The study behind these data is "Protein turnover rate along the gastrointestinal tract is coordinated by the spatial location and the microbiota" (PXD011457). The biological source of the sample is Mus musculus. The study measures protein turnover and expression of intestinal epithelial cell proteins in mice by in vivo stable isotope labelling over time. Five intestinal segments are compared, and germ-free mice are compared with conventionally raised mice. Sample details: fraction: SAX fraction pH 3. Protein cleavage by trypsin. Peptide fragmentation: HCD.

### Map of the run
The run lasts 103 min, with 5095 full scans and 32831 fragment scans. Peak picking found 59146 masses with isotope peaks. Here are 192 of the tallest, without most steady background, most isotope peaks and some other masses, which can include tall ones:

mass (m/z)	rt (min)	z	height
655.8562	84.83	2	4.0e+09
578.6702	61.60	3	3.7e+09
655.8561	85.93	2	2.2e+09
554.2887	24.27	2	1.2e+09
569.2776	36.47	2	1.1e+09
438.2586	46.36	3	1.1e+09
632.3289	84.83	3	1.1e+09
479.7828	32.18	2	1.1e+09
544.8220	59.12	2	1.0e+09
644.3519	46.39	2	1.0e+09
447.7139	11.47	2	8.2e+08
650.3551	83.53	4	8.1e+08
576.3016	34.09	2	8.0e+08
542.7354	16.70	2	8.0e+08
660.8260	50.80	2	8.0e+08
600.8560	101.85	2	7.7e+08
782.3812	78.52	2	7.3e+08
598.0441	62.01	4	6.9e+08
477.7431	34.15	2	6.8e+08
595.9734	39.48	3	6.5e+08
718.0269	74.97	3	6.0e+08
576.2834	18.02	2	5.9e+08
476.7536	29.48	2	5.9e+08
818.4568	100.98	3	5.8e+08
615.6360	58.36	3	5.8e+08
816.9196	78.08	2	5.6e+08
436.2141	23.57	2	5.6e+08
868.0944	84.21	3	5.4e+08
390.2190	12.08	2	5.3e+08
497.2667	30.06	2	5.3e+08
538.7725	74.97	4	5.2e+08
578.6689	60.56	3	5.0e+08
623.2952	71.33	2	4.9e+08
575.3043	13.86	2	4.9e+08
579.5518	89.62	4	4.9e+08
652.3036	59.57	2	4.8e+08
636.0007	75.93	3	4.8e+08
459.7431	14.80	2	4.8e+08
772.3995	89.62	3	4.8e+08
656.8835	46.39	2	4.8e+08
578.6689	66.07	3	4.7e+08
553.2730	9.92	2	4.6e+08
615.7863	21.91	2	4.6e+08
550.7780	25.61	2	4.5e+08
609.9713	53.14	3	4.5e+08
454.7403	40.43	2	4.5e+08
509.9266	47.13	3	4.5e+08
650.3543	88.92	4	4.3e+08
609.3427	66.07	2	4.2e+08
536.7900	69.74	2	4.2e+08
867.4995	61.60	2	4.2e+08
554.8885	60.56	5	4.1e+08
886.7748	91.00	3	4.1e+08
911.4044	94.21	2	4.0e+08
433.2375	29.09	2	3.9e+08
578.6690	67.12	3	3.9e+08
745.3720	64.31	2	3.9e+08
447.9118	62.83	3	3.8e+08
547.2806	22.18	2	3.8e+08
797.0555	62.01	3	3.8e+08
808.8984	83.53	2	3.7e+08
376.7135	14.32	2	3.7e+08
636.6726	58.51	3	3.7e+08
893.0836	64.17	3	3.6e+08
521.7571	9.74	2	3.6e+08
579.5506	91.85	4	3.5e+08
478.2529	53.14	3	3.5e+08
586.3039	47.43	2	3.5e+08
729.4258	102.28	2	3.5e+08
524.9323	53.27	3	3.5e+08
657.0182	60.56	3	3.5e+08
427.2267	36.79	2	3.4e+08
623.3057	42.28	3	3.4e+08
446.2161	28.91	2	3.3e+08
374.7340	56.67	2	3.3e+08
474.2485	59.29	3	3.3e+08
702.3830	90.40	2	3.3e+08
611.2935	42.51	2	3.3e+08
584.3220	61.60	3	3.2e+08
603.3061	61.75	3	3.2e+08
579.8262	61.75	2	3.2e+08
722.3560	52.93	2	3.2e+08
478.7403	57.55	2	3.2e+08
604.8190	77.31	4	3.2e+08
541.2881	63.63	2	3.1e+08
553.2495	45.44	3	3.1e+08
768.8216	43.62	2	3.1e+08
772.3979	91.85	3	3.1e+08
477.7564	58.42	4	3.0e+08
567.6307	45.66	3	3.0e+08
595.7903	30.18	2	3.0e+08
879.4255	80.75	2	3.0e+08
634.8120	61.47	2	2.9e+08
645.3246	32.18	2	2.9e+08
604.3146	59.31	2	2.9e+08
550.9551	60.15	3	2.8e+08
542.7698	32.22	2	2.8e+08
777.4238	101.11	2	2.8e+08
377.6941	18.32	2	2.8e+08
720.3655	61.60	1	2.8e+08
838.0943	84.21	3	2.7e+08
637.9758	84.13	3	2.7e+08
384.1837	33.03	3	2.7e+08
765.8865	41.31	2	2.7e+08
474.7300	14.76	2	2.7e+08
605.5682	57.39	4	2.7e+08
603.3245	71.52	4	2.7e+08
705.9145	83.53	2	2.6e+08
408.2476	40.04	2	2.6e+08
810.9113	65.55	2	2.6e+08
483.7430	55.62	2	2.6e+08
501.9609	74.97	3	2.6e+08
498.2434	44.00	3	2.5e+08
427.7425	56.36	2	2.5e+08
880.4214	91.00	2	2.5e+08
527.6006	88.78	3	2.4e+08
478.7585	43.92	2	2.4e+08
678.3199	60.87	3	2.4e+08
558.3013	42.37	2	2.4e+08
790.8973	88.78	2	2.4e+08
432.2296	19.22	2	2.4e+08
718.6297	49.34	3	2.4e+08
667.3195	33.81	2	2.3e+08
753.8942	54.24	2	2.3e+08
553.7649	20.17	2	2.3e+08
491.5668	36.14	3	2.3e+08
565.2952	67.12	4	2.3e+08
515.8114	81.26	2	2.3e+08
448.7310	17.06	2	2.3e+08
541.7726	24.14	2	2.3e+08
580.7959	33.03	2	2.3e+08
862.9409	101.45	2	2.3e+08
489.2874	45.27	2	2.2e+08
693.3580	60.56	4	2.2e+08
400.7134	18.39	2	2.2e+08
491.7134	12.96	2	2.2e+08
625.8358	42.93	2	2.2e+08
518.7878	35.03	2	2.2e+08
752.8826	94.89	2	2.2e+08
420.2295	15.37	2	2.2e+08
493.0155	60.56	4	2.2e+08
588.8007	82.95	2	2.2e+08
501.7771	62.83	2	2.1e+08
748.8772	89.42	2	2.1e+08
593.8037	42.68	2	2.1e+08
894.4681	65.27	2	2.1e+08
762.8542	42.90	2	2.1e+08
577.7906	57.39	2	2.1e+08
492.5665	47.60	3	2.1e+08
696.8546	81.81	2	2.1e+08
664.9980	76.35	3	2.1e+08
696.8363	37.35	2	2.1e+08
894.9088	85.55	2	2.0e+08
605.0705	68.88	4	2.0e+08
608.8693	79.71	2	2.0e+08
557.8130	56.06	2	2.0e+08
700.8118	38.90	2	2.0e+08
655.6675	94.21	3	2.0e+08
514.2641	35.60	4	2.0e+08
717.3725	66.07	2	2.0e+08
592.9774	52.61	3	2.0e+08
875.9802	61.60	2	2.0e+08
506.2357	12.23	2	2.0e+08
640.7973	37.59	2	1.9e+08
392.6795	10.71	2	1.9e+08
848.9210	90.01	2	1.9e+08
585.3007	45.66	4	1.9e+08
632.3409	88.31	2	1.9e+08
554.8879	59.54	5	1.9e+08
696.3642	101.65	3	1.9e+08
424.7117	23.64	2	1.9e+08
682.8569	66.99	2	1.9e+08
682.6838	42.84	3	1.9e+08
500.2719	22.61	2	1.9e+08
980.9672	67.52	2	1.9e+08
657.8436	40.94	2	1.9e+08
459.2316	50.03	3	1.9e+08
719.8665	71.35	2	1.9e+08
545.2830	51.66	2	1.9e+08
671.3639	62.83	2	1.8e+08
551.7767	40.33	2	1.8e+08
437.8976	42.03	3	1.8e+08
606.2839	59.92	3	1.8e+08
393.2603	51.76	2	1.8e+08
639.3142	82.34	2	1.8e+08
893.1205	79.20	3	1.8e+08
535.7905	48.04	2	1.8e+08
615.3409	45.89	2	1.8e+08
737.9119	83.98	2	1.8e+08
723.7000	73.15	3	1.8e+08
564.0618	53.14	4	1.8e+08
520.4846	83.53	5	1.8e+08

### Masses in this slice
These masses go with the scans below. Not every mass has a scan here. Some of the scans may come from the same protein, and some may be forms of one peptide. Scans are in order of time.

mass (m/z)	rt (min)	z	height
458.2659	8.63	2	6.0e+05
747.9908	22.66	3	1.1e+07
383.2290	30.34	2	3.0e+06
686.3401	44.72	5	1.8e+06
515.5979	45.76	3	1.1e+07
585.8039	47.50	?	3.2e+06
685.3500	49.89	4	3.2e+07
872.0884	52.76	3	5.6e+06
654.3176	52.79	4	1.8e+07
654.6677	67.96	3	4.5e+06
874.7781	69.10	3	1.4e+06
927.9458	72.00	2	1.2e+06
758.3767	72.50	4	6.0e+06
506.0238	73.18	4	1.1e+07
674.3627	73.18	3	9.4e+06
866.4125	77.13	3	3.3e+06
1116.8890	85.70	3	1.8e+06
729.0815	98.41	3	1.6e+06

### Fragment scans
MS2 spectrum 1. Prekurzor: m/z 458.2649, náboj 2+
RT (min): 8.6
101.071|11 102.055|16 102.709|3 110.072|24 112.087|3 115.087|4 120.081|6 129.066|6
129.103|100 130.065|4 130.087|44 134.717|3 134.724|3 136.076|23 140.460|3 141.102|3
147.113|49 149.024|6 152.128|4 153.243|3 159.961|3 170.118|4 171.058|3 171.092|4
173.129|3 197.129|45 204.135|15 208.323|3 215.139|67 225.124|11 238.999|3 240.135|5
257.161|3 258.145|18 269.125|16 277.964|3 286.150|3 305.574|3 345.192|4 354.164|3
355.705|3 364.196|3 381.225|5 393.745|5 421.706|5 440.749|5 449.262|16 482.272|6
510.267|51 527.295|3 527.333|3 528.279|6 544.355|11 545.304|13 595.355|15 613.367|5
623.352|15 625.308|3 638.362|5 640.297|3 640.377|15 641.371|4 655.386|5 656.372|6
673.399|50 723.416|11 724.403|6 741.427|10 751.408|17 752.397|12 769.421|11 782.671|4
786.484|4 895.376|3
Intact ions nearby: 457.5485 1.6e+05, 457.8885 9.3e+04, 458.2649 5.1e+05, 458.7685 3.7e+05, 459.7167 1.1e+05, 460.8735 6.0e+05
Labelled peaks: no ion series assigned
Likeliest peptide: not identified

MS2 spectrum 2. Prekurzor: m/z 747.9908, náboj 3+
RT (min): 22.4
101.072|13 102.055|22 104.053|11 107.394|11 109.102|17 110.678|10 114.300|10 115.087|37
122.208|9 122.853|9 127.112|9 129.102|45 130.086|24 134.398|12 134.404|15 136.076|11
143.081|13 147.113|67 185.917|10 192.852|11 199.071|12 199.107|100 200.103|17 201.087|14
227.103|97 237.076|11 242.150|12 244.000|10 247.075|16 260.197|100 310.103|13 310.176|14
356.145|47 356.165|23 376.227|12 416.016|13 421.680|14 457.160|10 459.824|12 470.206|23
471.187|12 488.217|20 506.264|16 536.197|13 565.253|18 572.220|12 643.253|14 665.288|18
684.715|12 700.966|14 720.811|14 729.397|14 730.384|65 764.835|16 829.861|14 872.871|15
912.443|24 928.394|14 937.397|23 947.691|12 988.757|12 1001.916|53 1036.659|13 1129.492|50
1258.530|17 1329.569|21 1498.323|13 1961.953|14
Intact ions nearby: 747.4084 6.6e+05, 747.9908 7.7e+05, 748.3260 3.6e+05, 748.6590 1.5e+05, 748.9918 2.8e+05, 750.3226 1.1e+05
Labelled peaks: 147.113 [y1], 1001.916 [y17^2], 1129.492 [y9], 356.145 [internal-PEE], 129.102 [y1-18], 115.087 [a2], 130.086 [y1-17], 912.443 [y7], 937.397 [y16^2], 102.055 [imm(E)], 1329.569 [y11], 665.288 [y11^2], 565.253 [y9^2], 1258.530 [y10], 764.835 [y13^2], 872.871 [y15^2], 643.253 [internal-PEESEA], 928.394 [y16-18^2], 310.176 [y2], 720.811 [y12-17^2], 143.081 [b2], 101.072 [imm(Q)], 572.220 [internal-PEESE], 136.076 [imm(Y)]
Likeliest peptide: AAPEESEAQAEGC[+57.0215]SEERTYK [confident, 99%]
Protein: H/ACA ribonucleoprotein complex subunit 2 (Nhp2, Q9CRB2)

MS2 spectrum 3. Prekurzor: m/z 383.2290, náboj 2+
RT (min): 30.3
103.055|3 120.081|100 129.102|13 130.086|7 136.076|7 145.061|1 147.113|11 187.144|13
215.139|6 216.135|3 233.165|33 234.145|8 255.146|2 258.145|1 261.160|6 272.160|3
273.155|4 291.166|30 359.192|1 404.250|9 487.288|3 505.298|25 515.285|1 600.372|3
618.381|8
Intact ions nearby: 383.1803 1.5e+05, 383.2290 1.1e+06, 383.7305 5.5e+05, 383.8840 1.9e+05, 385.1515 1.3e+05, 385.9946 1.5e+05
Labelled peaks: 120.081 [imm(F)], 233.165 [a2], 291.166 [y3], 505.298 [y5], 129.102 [y1-18], 187.144 [internal-LT-28], 147.113 [y1], 404.250 [y4], 618.381 [y6], 234.145 [y2], 130.086 [y1-17], 215.139 [internal-LT], 261.160 [b2], 273.155 [y3-18], 487.288 [y5-18], 272.160 [internal-TLG], 600.372 [y6-18], 216.135 [y2-18], 359.192 [internal-TLGS], 145.061 [internal-GS], 258.145 [internal-LGS]
Likeliest peptide: FLTLGSK [confident, 99%]
Protein: Band 4.1-like protein 3 (Epb41l3, Q9WV92) (or a close relative)

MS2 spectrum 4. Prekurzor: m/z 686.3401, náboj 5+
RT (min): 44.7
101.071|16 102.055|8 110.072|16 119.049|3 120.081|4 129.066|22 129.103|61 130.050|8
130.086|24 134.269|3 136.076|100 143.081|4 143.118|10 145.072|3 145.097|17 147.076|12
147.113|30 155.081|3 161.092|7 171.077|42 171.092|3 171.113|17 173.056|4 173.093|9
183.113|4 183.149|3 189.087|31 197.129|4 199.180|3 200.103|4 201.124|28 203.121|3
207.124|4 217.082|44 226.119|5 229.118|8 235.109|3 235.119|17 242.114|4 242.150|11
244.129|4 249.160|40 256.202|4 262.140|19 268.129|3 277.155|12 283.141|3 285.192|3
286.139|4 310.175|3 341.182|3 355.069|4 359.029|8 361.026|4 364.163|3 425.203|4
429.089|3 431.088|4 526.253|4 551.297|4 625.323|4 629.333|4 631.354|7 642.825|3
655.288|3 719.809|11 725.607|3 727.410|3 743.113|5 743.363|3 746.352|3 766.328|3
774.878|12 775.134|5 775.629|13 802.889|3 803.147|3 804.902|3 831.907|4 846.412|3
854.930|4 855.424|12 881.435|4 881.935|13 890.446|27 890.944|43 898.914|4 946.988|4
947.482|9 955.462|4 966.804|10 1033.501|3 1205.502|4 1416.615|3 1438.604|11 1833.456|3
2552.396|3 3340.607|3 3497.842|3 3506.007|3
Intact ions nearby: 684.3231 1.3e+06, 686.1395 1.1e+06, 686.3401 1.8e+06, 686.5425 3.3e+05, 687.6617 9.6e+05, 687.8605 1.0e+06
Labelled peaks: 136.076 [imm(Y)], 129.103 [y1-18], 217.082 [b2], 189.087 [a2], 147.113 [y1], 130.086 [y1-17], 262.140 [y2], 110.072 [imm(H)], 101.071 [imm(Q)], 1438.604 [y11], 719.809 [y11^2], 242.150 [internal-LGA], 102.055 [imm(E)], 881.435 [b24^3], 526.253 [y4], 200.103 [internal-GAA], 425.203 [y3], 244.129 [y2-18], 898.914 [y14^2], 286.139 [internal-DLG], 955.462 [y15^2], 766.328 [y6-17], 655.288 [y5], 364.163 [internal-PHE]
Likeliest peptide: TDLGAATGSKRPTC[+57.0215]VIMVKPHEEYQETYDK via the M+3 peak [fairly confident, 90%]
Protein: H/ACA ribonucleoprotein complex subunit 2 (Nhp2, Q9CRB2)

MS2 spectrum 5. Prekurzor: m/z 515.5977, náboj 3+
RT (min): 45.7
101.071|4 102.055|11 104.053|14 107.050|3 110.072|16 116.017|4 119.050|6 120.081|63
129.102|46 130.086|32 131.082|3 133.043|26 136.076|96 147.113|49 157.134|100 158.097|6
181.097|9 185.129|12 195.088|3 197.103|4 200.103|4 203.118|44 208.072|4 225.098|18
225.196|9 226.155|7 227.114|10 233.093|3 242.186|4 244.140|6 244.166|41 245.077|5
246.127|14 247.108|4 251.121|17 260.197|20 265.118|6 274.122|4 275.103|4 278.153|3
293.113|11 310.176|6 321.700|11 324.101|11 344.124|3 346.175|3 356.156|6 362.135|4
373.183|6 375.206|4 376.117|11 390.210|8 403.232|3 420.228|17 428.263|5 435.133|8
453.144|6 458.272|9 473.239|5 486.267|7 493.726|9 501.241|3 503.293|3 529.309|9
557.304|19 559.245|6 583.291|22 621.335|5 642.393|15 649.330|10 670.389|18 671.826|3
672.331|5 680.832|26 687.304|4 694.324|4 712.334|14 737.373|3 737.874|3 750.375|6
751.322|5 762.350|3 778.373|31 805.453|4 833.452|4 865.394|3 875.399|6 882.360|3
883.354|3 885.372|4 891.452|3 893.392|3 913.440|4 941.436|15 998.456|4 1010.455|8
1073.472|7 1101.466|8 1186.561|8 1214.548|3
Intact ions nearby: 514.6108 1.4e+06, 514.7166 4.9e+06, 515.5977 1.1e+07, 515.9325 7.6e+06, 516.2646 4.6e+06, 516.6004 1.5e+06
Labelled peaks: 157.134 [a2], 136.076 [imm(Y)], 147.113 [y1], 129.102 [y1-18], 244.166 [a3], 130.086 [y1-17], 133.043 [imm(C(cam))], 680.832 [y10^2], 583.291 [y4], 260.197 [y2], 557.304 [b5], 670.389 [b6], 420.228 [y3], 642.393 [a6], 246.127 [internal-C[+57.0215]I-28], 712.334 [y5], 185.129 [b2], 293.113 [internal-YE], 102.055 [imm(E)], 324.101 [internal-YC[+57.0215]], 529.309 [a5], 435.133 [internal-EYC[+57.0215]-18], 486.267 [internal-ISRE], 265.118 [internal-YE-28], 875.399 [y6], 453.144 [internal-EYC[+57.0215]], 373.183 [internal-SRE], 244.140 [internal-SR], 428.263 [b4], 473.239 [b8-17^2], 694.324 [y5-18], 274.122 [internal-C[+57.0215]I], 275.103 [internal-YE-18], 833.452 [b7], 242.186 [y2-18], 805.453 [a7], 737.874 [y11^2 isotope], 737.373 [y11^2], 671.826 [y10-18^2]
Likeliest peptide: AISRELYEYC[+57.0215]IK [confident, 99%]
Protein: Protein BUD31 homolog (Bud31, Q6PGH1)

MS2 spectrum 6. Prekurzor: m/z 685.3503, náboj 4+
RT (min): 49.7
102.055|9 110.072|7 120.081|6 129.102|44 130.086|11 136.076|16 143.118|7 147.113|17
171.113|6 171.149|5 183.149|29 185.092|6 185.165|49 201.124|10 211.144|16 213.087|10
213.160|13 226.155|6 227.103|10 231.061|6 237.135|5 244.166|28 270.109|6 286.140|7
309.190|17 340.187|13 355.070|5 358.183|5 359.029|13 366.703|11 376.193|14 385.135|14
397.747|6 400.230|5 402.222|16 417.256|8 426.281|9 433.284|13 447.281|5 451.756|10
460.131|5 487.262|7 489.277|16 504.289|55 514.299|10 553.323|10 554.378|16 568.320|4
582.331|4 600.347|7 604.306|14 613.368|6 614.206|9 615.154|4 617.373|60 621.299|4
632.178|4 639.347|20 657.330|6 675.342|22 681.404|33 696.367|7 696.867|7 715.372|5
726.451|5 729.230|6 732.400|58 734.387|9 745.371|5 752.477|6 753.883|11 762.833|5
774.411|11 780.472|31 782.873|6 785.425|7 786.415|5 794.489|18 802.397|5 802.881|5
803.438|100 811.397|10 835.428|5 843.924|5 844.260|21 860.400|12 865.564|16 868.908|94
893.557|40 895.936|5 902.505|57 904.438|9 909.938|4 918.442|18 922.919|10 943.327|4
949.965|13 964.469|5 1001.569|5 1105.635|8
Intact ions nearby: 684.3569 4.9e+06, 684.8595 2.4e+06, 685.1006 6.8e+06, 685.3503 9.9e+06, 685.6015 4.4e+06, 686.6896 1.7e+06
Labelled peaks: no ion series assigned
Likeliest peptide: no reliable match
A peptide near this m/z would explain some peaks: VLGRKPELPDGDNDDDVVADISNRK (4+, m/z 685.10): 147.113 [y1], 213.160 [b2], 417.256 [y3], 426.281 [b4], 504.289 [y4], 554.378 [b5], 617.373 [y5], 732.400 [y6], 780.472 [b7], 803.438 [y7], 893.557 [b8], 902.505 [y8], 1001.569 [y9], 1105.635 [b10]

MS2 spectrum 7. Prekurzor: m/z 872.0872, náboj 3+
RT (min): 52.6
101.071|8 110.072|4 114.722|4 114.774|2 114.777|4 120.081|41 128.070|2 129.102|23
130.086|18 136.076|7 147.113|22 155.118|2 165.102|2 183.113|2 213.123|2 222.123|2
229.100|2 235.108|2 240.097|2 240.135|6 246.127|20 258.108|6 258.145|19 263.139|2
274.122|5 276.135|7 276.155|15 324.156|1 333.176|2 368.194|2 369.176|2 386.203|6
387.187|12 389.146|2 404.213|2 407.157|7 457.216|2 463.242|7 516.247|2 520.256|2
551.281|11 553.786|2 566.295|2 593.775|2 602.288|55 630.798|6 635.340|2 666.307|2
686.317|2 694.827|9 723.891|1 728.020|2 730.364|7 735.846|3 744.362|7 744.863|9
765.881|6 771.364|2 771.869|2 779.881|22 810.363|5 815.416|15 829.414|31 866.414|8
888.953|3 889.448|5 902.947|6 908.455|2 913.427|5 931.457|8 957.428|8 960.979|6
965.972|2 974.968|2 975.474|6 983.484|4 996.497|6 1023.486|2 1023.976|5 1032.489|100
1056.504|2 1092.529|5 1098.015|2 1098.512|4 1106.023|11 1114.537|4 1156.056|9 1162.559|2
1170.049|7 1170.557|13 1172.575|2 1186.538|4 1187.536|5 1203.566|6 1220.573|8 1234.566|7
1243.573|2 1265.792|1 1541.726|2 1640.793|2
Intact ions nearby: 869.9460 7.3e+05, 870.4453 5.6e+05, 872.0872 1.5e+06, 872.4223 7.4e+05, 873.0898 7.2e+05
Labelled peaks: 1032.489 [b18^2], 602.288 [b9^2], 120.081 [imm(F)], 829.414 [b14^2], 129.102 [y1-18], 147.113 [y1], 779.881 [b13^2], 246.127 [a2], 258.145 [y2-18], 130.086 [y1-17], 276.155 [y2], 1170.557 [b20^2 isotope], 387.187 [y3-17], 1106.023 [b19^2], 551.281 [y4], 744.863 [b12^2 isotope], 694.827 [b11^2], 101.071 [imm(Q)], 957.428 [y8], 866.414 [precursor-17^3], 931.457 [b16^2], 744.362 [b12^2], 1234.566 [b21^2], 136.076 [imm(Y)], 1170.049 [b20^2], 463.242 [b7^2], 407.157 [internal-FGSD], 276.135 [internal-FQ], 902.947 [b15^2], 630.798 [b10^2], 258.108 [internal-QE], 386.203 [y3-18], 1203.566 [b9], 274.122 [b2], 1187.536 [b9-17 isotope], 1023.976 [b18-17^2], 810.363 [y7], 1186.538 [b9-17], 735.846 [b12-17^2], 1023.486 [b18-18^2], 771.869 [b13-17^2 isotope], 404.213 [y3], 240.097 [internal-QE-18], 974.968 [b17^2], 666.307 [y5], 593.775 [b9-17^2], 1056.504 [y9], 908.455 [b7-17], 686.317 [b11-17^2], 1162.559 [y20-17^2], 1640.793 [b14-17], 965.972 [b17-18^2], 1243.573 [b10-17], 1541.726 [b13-17], 771.364 [b13-17^2]
Likeliest peptide: C[+57.0215]LPRQNRYDGQVAVFGSDFQEK [confident, 99%]
Protein: Ubiquitin-like modifier-activating enzyme 1 (Uba1, Q02053)

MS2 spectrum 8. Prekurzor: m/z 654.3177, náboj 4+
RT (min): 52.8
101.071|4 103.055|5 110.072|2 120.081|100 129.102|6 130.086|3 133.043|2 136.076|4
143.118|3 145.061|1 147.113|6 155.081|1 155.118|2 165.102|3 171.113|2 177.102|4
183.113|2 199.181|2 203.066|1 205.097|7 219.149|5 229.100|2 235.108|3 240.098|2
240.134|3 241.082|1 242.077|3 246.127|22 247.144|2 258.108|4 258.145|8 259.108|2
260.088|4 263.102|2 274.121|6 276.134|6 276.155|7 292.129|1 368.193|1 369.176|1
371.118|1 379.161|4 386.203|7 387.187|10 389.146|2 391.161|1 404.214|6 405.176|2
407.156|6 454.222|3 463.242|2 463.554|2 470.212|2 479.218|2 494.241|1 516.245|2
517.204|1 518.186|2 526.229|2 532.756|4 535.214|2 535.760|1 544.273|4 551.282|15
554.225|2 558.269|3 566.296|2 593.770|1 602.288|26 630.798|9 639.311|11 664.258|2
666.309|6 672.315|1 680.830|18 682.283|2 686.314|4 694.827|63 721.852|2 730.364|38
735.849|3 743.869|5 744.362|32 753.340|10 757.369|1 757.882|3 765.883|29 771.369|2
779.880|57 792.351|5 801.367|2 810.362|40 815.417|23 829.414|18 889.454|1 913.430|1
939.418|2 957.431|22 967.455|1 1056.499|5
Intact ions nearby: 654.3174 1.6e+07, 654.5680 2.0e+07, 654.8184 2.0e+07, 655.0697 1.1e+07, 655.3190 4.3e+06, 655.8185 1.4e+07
The same neutral mass as scan 7, in a different charge state and at about the same time. The peaks in common include scan 7's y1, y2, y3, y4, y5, y7, y8 and y9.
Labelled peaks: 120.081 [imm(F)], 694.827 [b11^2], 779.880 [b13^2], 810.362 [y7], 744.362 [b12^2], 602.288 [b9^2], 246.127 [a2], 957.431 [y8], 829.414 [b14^2], 551.282 [y4], 753.340 [y6], 387.187 [y3-17], 630.798 [b10^2], 258.145 [y2-18], 276.155 [y2], 386.203 [y3-18], 205.097 [internal-FG], 129.102 [y1-18], 276.134 [internal-FQ], 666.309 [y5], 147.113 [y1], 407.156 [internal-FGSD], 404.214 [y3], 274.121 [b2], 219.149 [internal-VF-28], 1056.499 [y9], 792.351 [y7-18], 260.088 [internal-GSD], 136.076 [imm(Y)], 101.071 [imm(Q)], 177.102 [internal-FG-28], 258.108 [internal-QE], 686.314 [b11-17^2], 242.077 [internal-GSD-18], 130.086 [y1-17], 235.108 [internal-DF-28], 143.118 [internal-VA-28], 735.849 [b12-17^2], 133.043 [a1], 771.369 [b13-17^2], 463.554 [b11^3], 939.418 [y8-18], 263.102 [internal-DF], 463.242 [b7^2], 405.176 [internal-FQE], 247.144 [internal-VF], 479.218 [y8^2], 240.098 [internal-QE-18], 171.113 [internal-VA], 470.212 [y8-18^2], 292.129 [internal-FGS], 391.161 [internal-DFQ], 145.061 [internal-GS], 593.770 [b9-17^2], 203.066 [internal-SD]
Likeliest peptide: C[+57.0215]LPRQNRYDGQVAVFGSDFQEK [confident, 99%]
Protein: Ubiquitin-like modifier-activating enzyme 1 (Uba1, Q02053)

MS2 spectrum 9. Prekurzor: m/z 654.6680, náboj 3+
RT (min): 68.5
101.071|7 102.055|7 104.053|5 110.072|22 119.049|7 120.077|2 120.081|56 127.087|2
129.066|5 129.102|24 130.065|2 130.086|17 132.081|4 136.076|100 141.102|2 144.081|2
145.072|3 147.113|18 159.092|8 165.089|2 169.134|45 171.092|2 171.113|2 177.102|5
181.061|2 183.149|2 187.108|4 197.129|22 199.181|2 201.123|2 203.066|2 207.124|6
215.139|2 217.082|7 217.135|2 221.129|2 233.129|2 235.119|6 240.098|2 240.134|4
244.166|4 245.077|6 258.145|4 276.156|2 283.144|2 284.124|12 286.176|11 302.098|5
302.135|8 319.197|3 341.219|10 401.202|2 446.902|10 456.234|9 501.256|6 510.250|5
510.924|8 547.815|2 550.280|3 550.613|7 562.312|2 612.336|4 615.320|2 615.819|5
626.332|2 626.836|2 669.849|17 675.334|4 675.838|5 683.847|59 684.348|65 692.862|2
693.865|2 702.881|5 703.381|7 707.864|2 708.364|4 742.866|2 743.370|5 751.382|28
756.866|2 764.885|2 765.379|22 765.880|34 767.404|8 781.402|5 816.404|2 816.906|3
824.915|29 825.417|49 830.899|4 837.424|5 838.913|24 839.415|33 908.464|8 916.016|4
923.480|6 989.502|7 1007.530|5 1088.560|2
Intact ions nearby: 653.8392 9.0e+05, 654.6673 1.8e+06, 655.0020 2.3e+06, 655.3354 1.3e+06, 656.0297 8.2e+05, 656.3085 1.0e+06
Labelled peaks: 136.076 [imm(Y)], 684.348 [b11^2 isotope], 683.847 [b11^2], 120.081 [imm(F)], 765.880 [b12^2 isotope], 839.415 [b13^2 isotope], 838.913 [b13^2], 765.379 [b12^2], 110.072 [imm(H)], 286.176 [y3], 217.082 [a2], 102.055 [imm(E)], 245.077 [b2], 675.838 [b11-17^2 isotope], 510.250 [b8^2], 302.098 [b3], 675.334 [b11-17^2], 756.866 [b12-17^2], 171.113 [y2-18], 615.320 [b10^2]
Likeliest peptide: DEGIYRERLPHYFPVA [fairly confident, 90%]
Protein: ADP-ribose glycohydrolase MACROD1 (Macrod1, Q922B1)

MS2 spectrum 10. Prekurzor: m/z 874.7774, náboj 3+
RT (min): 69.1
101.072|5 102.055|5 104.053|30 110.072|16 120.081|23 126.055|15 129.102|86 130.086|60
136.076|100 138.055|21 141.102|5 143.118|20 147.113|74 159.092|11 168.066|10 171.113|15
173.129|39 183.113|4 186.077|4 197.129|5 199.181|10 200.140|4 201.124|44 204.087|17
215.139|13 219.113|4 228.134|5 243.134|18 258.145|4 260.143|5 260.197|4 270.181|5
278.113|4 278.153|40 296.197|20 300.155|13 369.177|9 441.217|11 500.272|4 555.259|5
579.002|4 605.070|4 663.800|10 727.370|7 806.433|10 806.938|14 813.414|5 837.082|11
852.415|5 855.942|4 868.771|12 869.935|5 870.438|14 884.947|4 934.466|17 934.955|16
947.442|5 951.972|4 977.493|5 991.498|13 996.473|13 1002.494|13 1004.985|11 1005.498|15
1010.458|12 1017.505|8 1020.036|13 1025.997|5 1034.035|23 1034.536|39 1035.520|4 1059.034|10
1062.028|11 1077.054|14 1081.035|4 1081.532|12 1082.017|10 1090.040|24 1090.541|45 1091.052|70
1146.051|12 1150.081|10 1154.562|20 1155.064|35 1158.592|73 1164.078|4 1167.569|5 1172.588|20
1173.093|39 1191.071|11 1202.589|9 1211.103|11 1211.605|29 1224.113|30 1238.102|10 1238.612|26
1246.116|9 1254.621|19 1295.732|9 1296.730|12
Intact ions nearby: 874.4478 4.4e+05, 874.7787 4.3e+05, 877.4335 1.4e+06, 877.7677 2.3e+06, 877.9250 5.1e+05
Labelled peaks: 136.076 [imm(Y)], 129.102 [y1-18], 147.113 [y1], 1091.052 [b20^2], 130.086 [y1-17], 1090.541 [y19^2 isotope], 201.124 [b2], 278.153 [y2], 1034.536 [b19^2 isotope], 173.129 [a2], 1173.093 [b21^2 isotope], 1155.064 [y20^2 isotope], 104.053 [imm(M)], 1211.605 [y21^2 isotope], 1238.612 [b22^2 isotope], 1090.040 [y19^2], 1034.035 [b19^2], 296.197 [b3-18], 1172.588 [b21^2], 143.118 [internal-GI-28], 1154.562 [y20^2], 1254.621 [y22^2], 243.134 [internal-LE], 171.113 [internal-GI], 806.938 [b14^2 isotope], 996.473 [y17-17^2], 300.155 [internal-LEG], 215.139 [internal-LE-28], 1146.051 [y20-17^2], 868.771 [precursor-17^3], 1296.730 [b12 isotope], 1081.532 [y19-17^2], 1010.458 [y9], 441.217 [y3], 1211.103 [y21^2], 1004.985 [y17^2], 663.800 [y11^2], 806.433 [b14^2], 1238.102 [b22^2], 1295.732 [b12], 1246.116 [y22-17^2], 1202.589 [y21-17^2], 228.134 [internal-VQ], 102.055 [imm(E)], 101.072 [imm(Q)], 555.259 [y4], 270.181 [internal-GIV], 260.143 [y2-18], 200.140 [internal-VQ-28], 278.113 [internal-NY], 183.113 [b2-18], 1164.078 [b21-17^2], 500.272 [b5], 1081.035 [y19-18^2]
Likeliest peptide: LSLEGIVVQRAEC[+57.0215]RPAASENYMK via the M+1 peak [confident, 99%]
Protein: General transcription factor IIF subunit 2 (Gtf2f2, Q8R0A0)

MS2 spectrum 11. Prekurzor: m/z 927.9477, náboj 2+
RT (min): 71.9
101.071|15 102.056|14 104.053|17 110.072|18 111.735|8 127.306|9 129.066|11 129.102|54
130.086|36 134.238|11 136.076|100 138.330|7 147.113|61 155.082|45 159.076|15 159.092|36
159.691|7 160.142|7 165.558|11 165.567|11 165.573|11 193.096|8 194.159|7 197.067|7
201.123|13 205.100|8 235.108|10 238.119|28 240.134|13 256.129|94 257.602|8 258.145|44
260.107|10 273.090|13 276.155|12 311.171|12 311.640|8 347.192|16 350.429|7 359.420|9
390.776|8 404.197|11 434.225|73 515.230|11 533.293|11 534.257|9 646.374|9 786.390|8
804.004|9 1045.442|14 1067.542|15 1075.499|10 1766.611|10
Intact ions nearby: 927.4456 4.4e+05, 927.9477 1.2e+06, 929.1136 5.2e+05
Labelled peaks: 136.076 [imm(Y)], 256.129 [b3], 434.225 [y4], 147.113 [y1], 129.102 [y1-18], 155.082 [b2], 258.145 [y2-18], 130.086 [y1-17], 238.119 [b3-18], 104.053 [imm(M)], 347.192 [y3], 101.071 [imm(Q)], 159.076 [internal-GT], 1045.442 [b10], 102.056 [imm(E)], 276.155 [y2], 515.230 [b5], 533.293 [y5], 129.066 [internal-GA], 260.107 [internal-MQ], 646.374 [y6]
Likeliest peptide: PGTMQC[+57.0215]LGAEYLVSAEK via the M+1 peak [confident, 99%]
Protein: Choline transporter-like protein 3 (Slc44a3, Q921V7)

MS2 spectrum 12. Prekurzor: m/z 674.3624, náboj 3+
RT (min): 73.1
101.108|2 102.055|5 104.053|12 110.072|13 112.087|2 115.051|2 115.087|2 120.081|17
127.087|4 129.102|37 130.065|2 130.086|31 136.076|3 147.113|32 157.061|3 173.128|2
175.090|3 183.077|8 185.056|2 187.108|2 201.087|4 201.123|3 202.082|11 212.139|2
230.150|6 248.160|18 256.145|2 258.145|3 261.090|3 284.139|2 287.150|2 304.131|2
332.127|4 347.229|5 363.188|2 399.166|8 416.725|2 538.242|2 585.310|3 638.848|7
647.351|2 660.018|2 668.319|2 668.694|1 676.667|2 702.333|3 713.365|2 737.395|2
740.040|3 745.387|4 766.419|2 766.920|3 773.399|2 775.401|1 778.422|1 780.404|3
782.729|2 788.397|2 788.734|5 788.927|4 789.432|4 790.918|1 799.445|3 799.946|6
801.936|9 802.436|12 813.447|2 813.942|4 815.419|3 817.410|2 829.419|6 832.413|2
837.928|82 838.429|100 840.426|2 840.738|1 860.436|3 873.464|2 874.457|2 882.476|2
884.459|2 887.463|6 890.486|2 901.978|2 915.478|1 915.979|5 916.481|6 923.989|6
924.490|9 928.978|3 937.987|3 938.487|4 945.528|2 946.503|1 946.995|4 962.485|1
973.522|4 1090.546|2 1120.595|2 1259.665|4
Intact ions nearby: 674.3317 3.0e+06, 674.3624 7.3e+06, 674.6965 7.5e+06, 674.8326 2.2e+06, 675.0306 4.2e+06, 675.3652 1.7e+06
Labelled peaks: 838.429 [b13^2 isotope], 837.928 [b13^2], 129.102 [y1-18], 147.113 [y1], 130.086 [y1-17], 248.160 [y2], 120.081 [imm(F)], 202.082 [b2], 399.166 [internal-PWD], 638.848 [b10^2], 230.150 [y2-18], 829.419 [b13-17^2], 887.463 [b14^2], 347.229 [y3], 745.387 [y6], 1259.665 [b10-17], 938.487 [b15^2 isotope], 973.522 [b8], 860.436 [b7], 928.978 [b15-18^2], 937.987 [b15^2], 585.310 [b5], 201.123 [internal-VT], 112.087 [imm(R-17)], 173.128 [internal-VT-28], 185.056 [b2-17], 1120.595 [b9], 945.528 [a8], 713.365 [b6], 256.145 [internal-PW-28], 284.139 [internal-PW], 884.459 [y7-17], 101.108 [imm(K)]
Likeliest peptide: SNLNRQFLFRPWDVTK [confident, 99%]
Protein: Ubiquitin-like modifier-activating enzyme 1 (Uba1, Q02053)

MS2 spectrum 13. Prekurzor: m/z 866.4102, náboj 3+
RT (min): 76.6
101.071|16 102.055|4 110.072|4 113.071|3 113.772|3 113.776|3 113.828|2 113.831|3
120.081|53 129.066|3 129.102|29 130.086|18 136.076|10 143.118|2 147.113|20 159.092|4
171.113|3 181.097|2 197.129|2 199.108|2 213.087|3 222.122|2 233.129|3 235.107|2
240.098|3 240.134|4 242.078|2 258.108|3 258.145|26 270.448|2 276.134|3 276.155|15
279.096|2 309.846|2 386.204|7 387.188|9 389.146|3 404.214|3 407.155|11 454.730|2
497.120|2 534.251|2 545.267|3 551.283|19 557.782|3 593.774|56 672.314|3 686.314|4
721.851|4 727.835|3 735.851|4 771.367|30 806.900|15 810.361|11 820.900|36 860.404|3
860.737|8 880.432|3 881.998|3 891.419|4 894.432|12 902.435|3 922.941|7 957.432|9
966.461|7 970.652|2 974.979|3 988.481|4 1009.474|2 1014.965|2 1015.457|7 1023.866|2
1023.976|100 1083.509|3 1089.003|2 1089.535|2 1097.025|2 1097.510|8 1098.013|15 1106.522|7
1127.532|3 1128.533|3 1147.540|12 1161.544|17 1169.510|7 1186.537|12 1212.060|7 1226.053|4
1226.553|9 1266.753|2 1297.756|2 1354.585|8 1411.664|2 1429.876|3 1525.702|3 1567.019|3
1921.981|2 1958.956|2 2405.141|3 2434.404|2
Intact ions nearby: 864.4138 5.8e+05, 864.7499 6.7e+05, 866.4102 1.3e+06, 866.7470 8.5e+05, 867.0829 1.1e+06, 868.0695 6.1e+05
Labelled peaks: 1023.976 [b18^2], 593.774 [b9^2], 120.081 [imm(F)], 820.900 [b14^2], 771.367 [b13^2], 129.102 [y1-18], 258.145 [y2-18], 147.113 [y1], 551.283 [y4], 130.086 [y1-17], 1161.544 [b20^2], 101.071 [imm(Q)], 1098.013 [b19^2 isotope], 276.155 [y2], 894.432 [b15^2], 1186.537 [b9], 407.155 [internal-FGSD], 810.361 [y7], 136.076 [imm(Y)], 1226.553 [b21^2 isotope], 957.432 [y8], 387.188 [y3-17], 860.737 [precursor-17^3], 1097.510 [b19^2], 1354.585 [b11-17], 1015.457 [b18-17^2], 966.461 [b17^2], 386.204 [y3-18], 1169.510 [b9-17], 922.941 [b16^2], 102.055 [imm(E)], 735.851 [b12^2], 686.314 [b11^2], 891.419 [b7-17], 1226.053 [b21^2], 276.134 [internal-FQ], 171.113 [internal-VA], 860.404 [precursor-18^3], 404.214 [y3], 258.108 [internal-QE], 1128.533 [y10 isotope], 240.098 [internal-QE-18], 1127.532 [y10], 454.730 [b7^2], 1089.003 [b19-17^2], 1014.965 [b18-18^2], 534.251 [y4-17], 279.096 [internal-YD], 143.118 [internal-VA-28]
Likeliest peptide: C[+57.0215]LPRQN[-17.0265]RYDGQVAVFGSDFQEK [tentative, 45%]; C[+57.0215]LPRQ[-17.0265]NRYDGQVAVFGSDFQEK [doubtful, 30%]
These differ only in where the modification sits.
Protein: Ubiquitin-like modifier-activating enzyme 1 (Uba1, Q02053), if the peptide is right

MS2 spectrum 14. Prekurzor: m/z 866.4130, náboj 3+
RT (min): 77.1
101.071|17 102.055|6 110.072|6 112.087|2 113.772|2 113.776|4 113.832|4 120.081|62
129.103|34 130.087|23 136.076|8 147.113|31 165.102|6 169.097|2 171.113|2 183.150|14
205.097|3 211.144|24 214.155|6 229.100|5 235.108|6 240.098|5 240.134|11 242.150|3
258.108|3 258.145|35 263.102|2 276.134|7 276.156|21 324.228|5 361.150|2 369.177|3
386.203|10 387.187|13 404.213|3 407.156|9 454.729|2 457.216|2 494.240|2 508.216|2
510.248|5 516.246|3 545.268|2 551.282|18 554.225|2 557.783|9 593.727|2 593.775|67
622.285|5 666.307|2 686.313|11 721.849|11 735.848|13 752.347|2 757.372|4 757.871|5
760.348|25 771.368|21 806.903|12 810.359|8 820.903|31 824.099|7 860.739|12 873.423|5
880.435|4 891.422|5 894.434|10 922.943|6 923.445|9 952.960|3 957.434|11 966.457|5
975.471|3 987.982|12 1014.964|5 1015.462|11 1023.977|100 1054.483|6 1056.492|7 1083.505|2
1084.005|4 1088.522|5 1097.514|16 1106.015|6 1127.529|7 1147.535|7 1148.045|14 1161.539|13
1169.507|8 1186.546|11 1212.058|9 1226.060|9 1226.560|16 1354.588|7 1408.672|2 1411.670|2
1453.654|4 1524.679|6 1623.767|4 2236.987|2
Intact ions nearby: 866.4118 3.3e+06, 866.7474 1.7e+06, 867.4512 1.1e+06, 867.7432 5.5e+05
Against scan 7, the neutral mass is about 17.02 Da lighter. The peaks in common include that scan's y1, y2, y3, y4, y5, y7, y8 and y9. Moved by the same mass, divided by the ion's charge: that scan's b7^2 to 454.729, b9 to 1186.546, b9^2 to 593.775, b10^2 to 622.285, b11^2 to 686.313.
Labelled peaks: 1023.977 [b18^2], 593.775 [b9^2], 120.081 [imm(F)], 258.145 [y2-18], 129.103 [y1-18], 147.113 [y1], 820.903 [b14^2], 211.144 [internal-LP], 130.087 [y1-17], 771.368 [b13^2], 276.156 [y2], 551.282 [y4], 101.071 [imm(Q)], 1097.514 [b19^2], 1226.560 [b21^2 isotope], 183.150 [internal-LP-28], 735.848 [b12^2], 387.187 [y3-17], 1161.539 [b20^2], 860.739 [precursor-17^3], 1186.546 [b9], 686.313 [b11^2], 957.434 [y8], 1015.462 [b18-17^2], 894.434 [b15^2], 386.203 [y3-18], 407.156 [internal-FGSD], 1226.060 [b21^2], 923.445 [y16^2], 136.076 [imm(Y)], 1169.507 [b9-17], 810.359 [y7], 1354.588 [b11-17], 276.134 [internal-FQ], 1127.529 [y10], 1056.492 [y9], 102.055 [imm(E)], 235.108 [internal-DF-28], 1054.483 [b8-17], 922.943 [b16^2], 240.098 [internal-QE-18], 966.457 [b17^2], 510.248 [b4], 229.100 [a2], 622.285 [b10^2], 1014.964 [b18-18^2], 891.422 [b7-17], 1453.654 [b12-17], 1623.767 [b14-17], 404.213 [y3], 205.097 [internal-FG], 258.108 [internal-QE], 1411.670 [y13], 454.729 [b7^2], 752.347 [b6], 666.307 [y5], 263.102 [internal-DF], 112.087 [imm(R-17)], 171.113 [internal-VA]
Likeliest peptide: C[+39.9949]LPRQNRYDGQVAVFGSDFQEK [leaning, 70%]
Protein: Ubiquitin-like modifier-activating enzyme 1 (Uba1, Q02053), if the peptide is right

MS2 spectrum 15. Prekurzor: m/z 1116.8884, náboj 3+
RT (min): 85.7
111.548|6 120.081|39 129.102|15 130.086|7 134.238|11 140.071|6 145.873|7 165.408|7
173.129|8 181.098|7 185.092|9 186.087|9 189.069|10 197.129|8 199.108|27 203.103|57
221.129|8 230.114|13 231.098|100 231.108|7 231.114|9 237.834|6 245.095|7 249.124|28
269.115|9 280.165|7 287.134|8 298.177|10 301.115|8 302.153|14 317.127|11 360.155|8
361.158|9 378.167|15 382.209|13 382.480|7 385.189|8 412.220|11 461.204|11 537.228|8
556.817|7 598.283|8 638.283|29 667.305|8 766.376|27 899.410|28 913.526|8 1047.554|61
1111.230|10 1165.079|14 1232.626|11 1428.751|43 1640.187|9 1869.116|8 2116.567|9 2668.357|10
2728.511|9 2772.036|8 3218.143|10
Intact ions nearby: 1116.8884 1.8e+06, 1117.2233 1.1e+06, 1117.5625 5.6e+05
Labelled peaks: 231.098 [b2], 1047.554 [y9], 203.103 [a2], 1428.751 [y13], 120.081 [imm(F)], 638.283 [y5], 249.124 [internal-FT], 766.376 [y6], 199.108 [internal-PT], 129.102 [y1-18], 378.167 [b3], 302.153 [internal-GMI], 230.114 [internal-TQ], 382.209 [internal-PVGQ], 317.127 [internal-QGM], 461.204 [b4-18], 412.220 [internal-PTVN], 1232.626 [y11], 298.177 [internal-PTV], 189.069 [internal-GM], 186.087 [internal-QG], 231.114 [internal-FT-18], 197.129 [internal-PV], 537.228 [y4], 360.155 [b3-18], 598.283 [internal-PTVNGE], 287.134 [internal-TQG], 221.129 [internal-FT-28], 301.115 [internal-NGE], 280.165 [internal-PTV-18], 181.098 [internal-PT-18], 130.086 [y1-17]
Likeliest peptide: TEFTQGMILPTVNGESVDPVGQPALKTETC[+57.0215]K via the M+1 peak [leaning, 80%]; TEFTQGMILPTVN[+0.9840]GESVDPVGQPALKTETC[+57.0215]K [doubtful, 10%]
The extra dalton could be deamidation or an isotope peak.
Protein: Activator of 90 kDa heat shock protein ATPase homolog 1 (Ahsa1, Q8BK64)

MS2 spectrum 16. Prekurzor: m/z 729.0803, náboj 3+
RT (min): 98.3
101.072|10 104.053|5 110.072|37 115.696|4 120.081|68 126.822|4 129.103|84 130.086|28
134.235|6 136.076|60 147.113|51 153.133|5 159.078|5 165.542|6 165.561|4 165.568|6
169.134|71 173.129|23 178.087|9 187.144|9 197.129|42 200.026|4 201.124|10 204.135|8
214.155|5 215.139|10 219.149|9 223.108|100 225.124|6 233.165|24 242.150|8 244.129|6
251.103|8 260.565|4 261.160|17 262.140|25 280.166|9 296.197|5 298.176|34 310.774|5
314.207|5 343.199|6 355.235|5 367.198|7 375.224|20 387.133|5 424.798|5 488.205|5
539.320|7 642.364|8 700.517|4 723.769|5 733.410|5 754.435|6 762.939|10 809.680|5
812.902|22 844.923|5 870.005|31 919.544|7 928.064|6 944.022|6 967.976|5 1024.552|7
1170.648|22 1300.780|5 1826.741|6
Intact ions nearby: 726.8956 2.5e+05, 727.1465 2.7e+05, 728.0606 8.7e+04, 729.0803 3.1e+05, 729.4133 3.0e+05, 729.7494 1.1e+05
Labelled peaks: 223.108 [a2], 129.103 [y1-18], 136.076 [imm(Y)], 147.113 [y1], 298.176 [internal-PVT], 870.005 [y15^2], 130.086 [y1-17], 262.140 [y2], 1170.648 [y10], 375.224 [y3], 762.939 [y13^2], 101.072 [imm(Q)], 280.166 [internal-PVT-18], 251.103 [b2], 642.364 [y11^2], 539.320 [internal-PVTLQ], 919.544 [y16^2], 244.129 [y2-18], 343.199 [internal-TLQ], 754.435 [y13-17^2], 355.235 [internal-LQL], 314.207 [internal-VTL], 296.197 [internal-VTL-18]
Likeliest peptide: SYPVTLQLLPDRSLQVLDK [confident, 99%]
Protein: NAD(P)H oxidase (H2O2-forming) (Duox2, A0A494BAW1)

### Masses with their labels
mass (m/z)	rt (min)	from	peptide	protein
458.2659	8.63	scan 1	unknown	-
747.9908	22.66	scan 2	AAPEESEAQAEGC[+57.0215]SEERTYK	Nhp2
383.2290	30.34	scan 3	FLTLGSK	Epb41l3 (or a close relative)
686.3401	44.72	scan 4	TDLGAATGSKRPTC[+57.0215]VIMVKPHEEYQETYDK via the M+3 peak	Nhp2
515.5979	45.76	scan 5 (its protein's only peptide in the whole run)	AISRELYEYC[+57.0215]IK	Bud31 (rests on one peptide)
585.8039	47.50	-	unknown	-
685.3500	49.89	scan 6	unknown	-
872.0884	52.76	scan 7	C[+57.0215]LPRQNRYDGQVAVFGSDFQEK	Uba1
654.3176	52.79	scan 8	C[+57.0215]LPRQNRYDGQVAVFGSDFQEK	Uba1
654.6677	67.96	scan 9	DEGIYRERLPHYFPVA	Macrod1
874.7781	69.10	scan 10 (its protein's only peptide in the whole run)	LSLEGIVVQRAEC[+57.0215]RPAASENYMK via the M+1 peak	Gtf2f2 (rests on one peptide)
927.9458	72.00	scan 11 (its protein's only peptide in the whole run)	PGTMQC[+57.0215]LGAEYLVSAEK via the M+1 peak	Slc44a3 (rests on one peptide)
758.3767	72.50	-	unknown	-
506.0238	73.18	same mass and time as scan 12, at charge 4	SNLNRQFLFRPWDVTK	Uba1
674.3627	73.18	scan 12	SNLNRQFLFRPWDVTK	Uba1
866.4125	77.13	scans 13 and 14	C[+39.9949]LPRQNRYDGQVAVFGSDFQEK (uncertain)	Uba1, if the peptide is right
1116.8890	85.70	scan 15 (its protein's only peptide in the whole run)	TEFTQGMILPTVNGESVDPVGQPALKTETC[+57.0215]K via the M+1 peak (uncertain)	Ahsa1 (rests on one peptide)
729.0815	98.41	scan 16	SYPVTLQLLPDRSLQVLDK	Duox2

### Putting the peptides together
- Scans 2 and 4: 2 peptides of H/ACA ribonucleoprotein complex subunit 2 (Nhp2, Q9CRB2). These scans cover residues 6-25 and 112-141 of its 153 residues.
- Scans 7, 8 and 12: 2 peptides of Ubiquitin-like modifier-activating enzyme 1 (Uba1, Q02053). These scans cover residues 444-465 and 511-526 of its 1058 residues. Scans 13 and 14 may belong here too.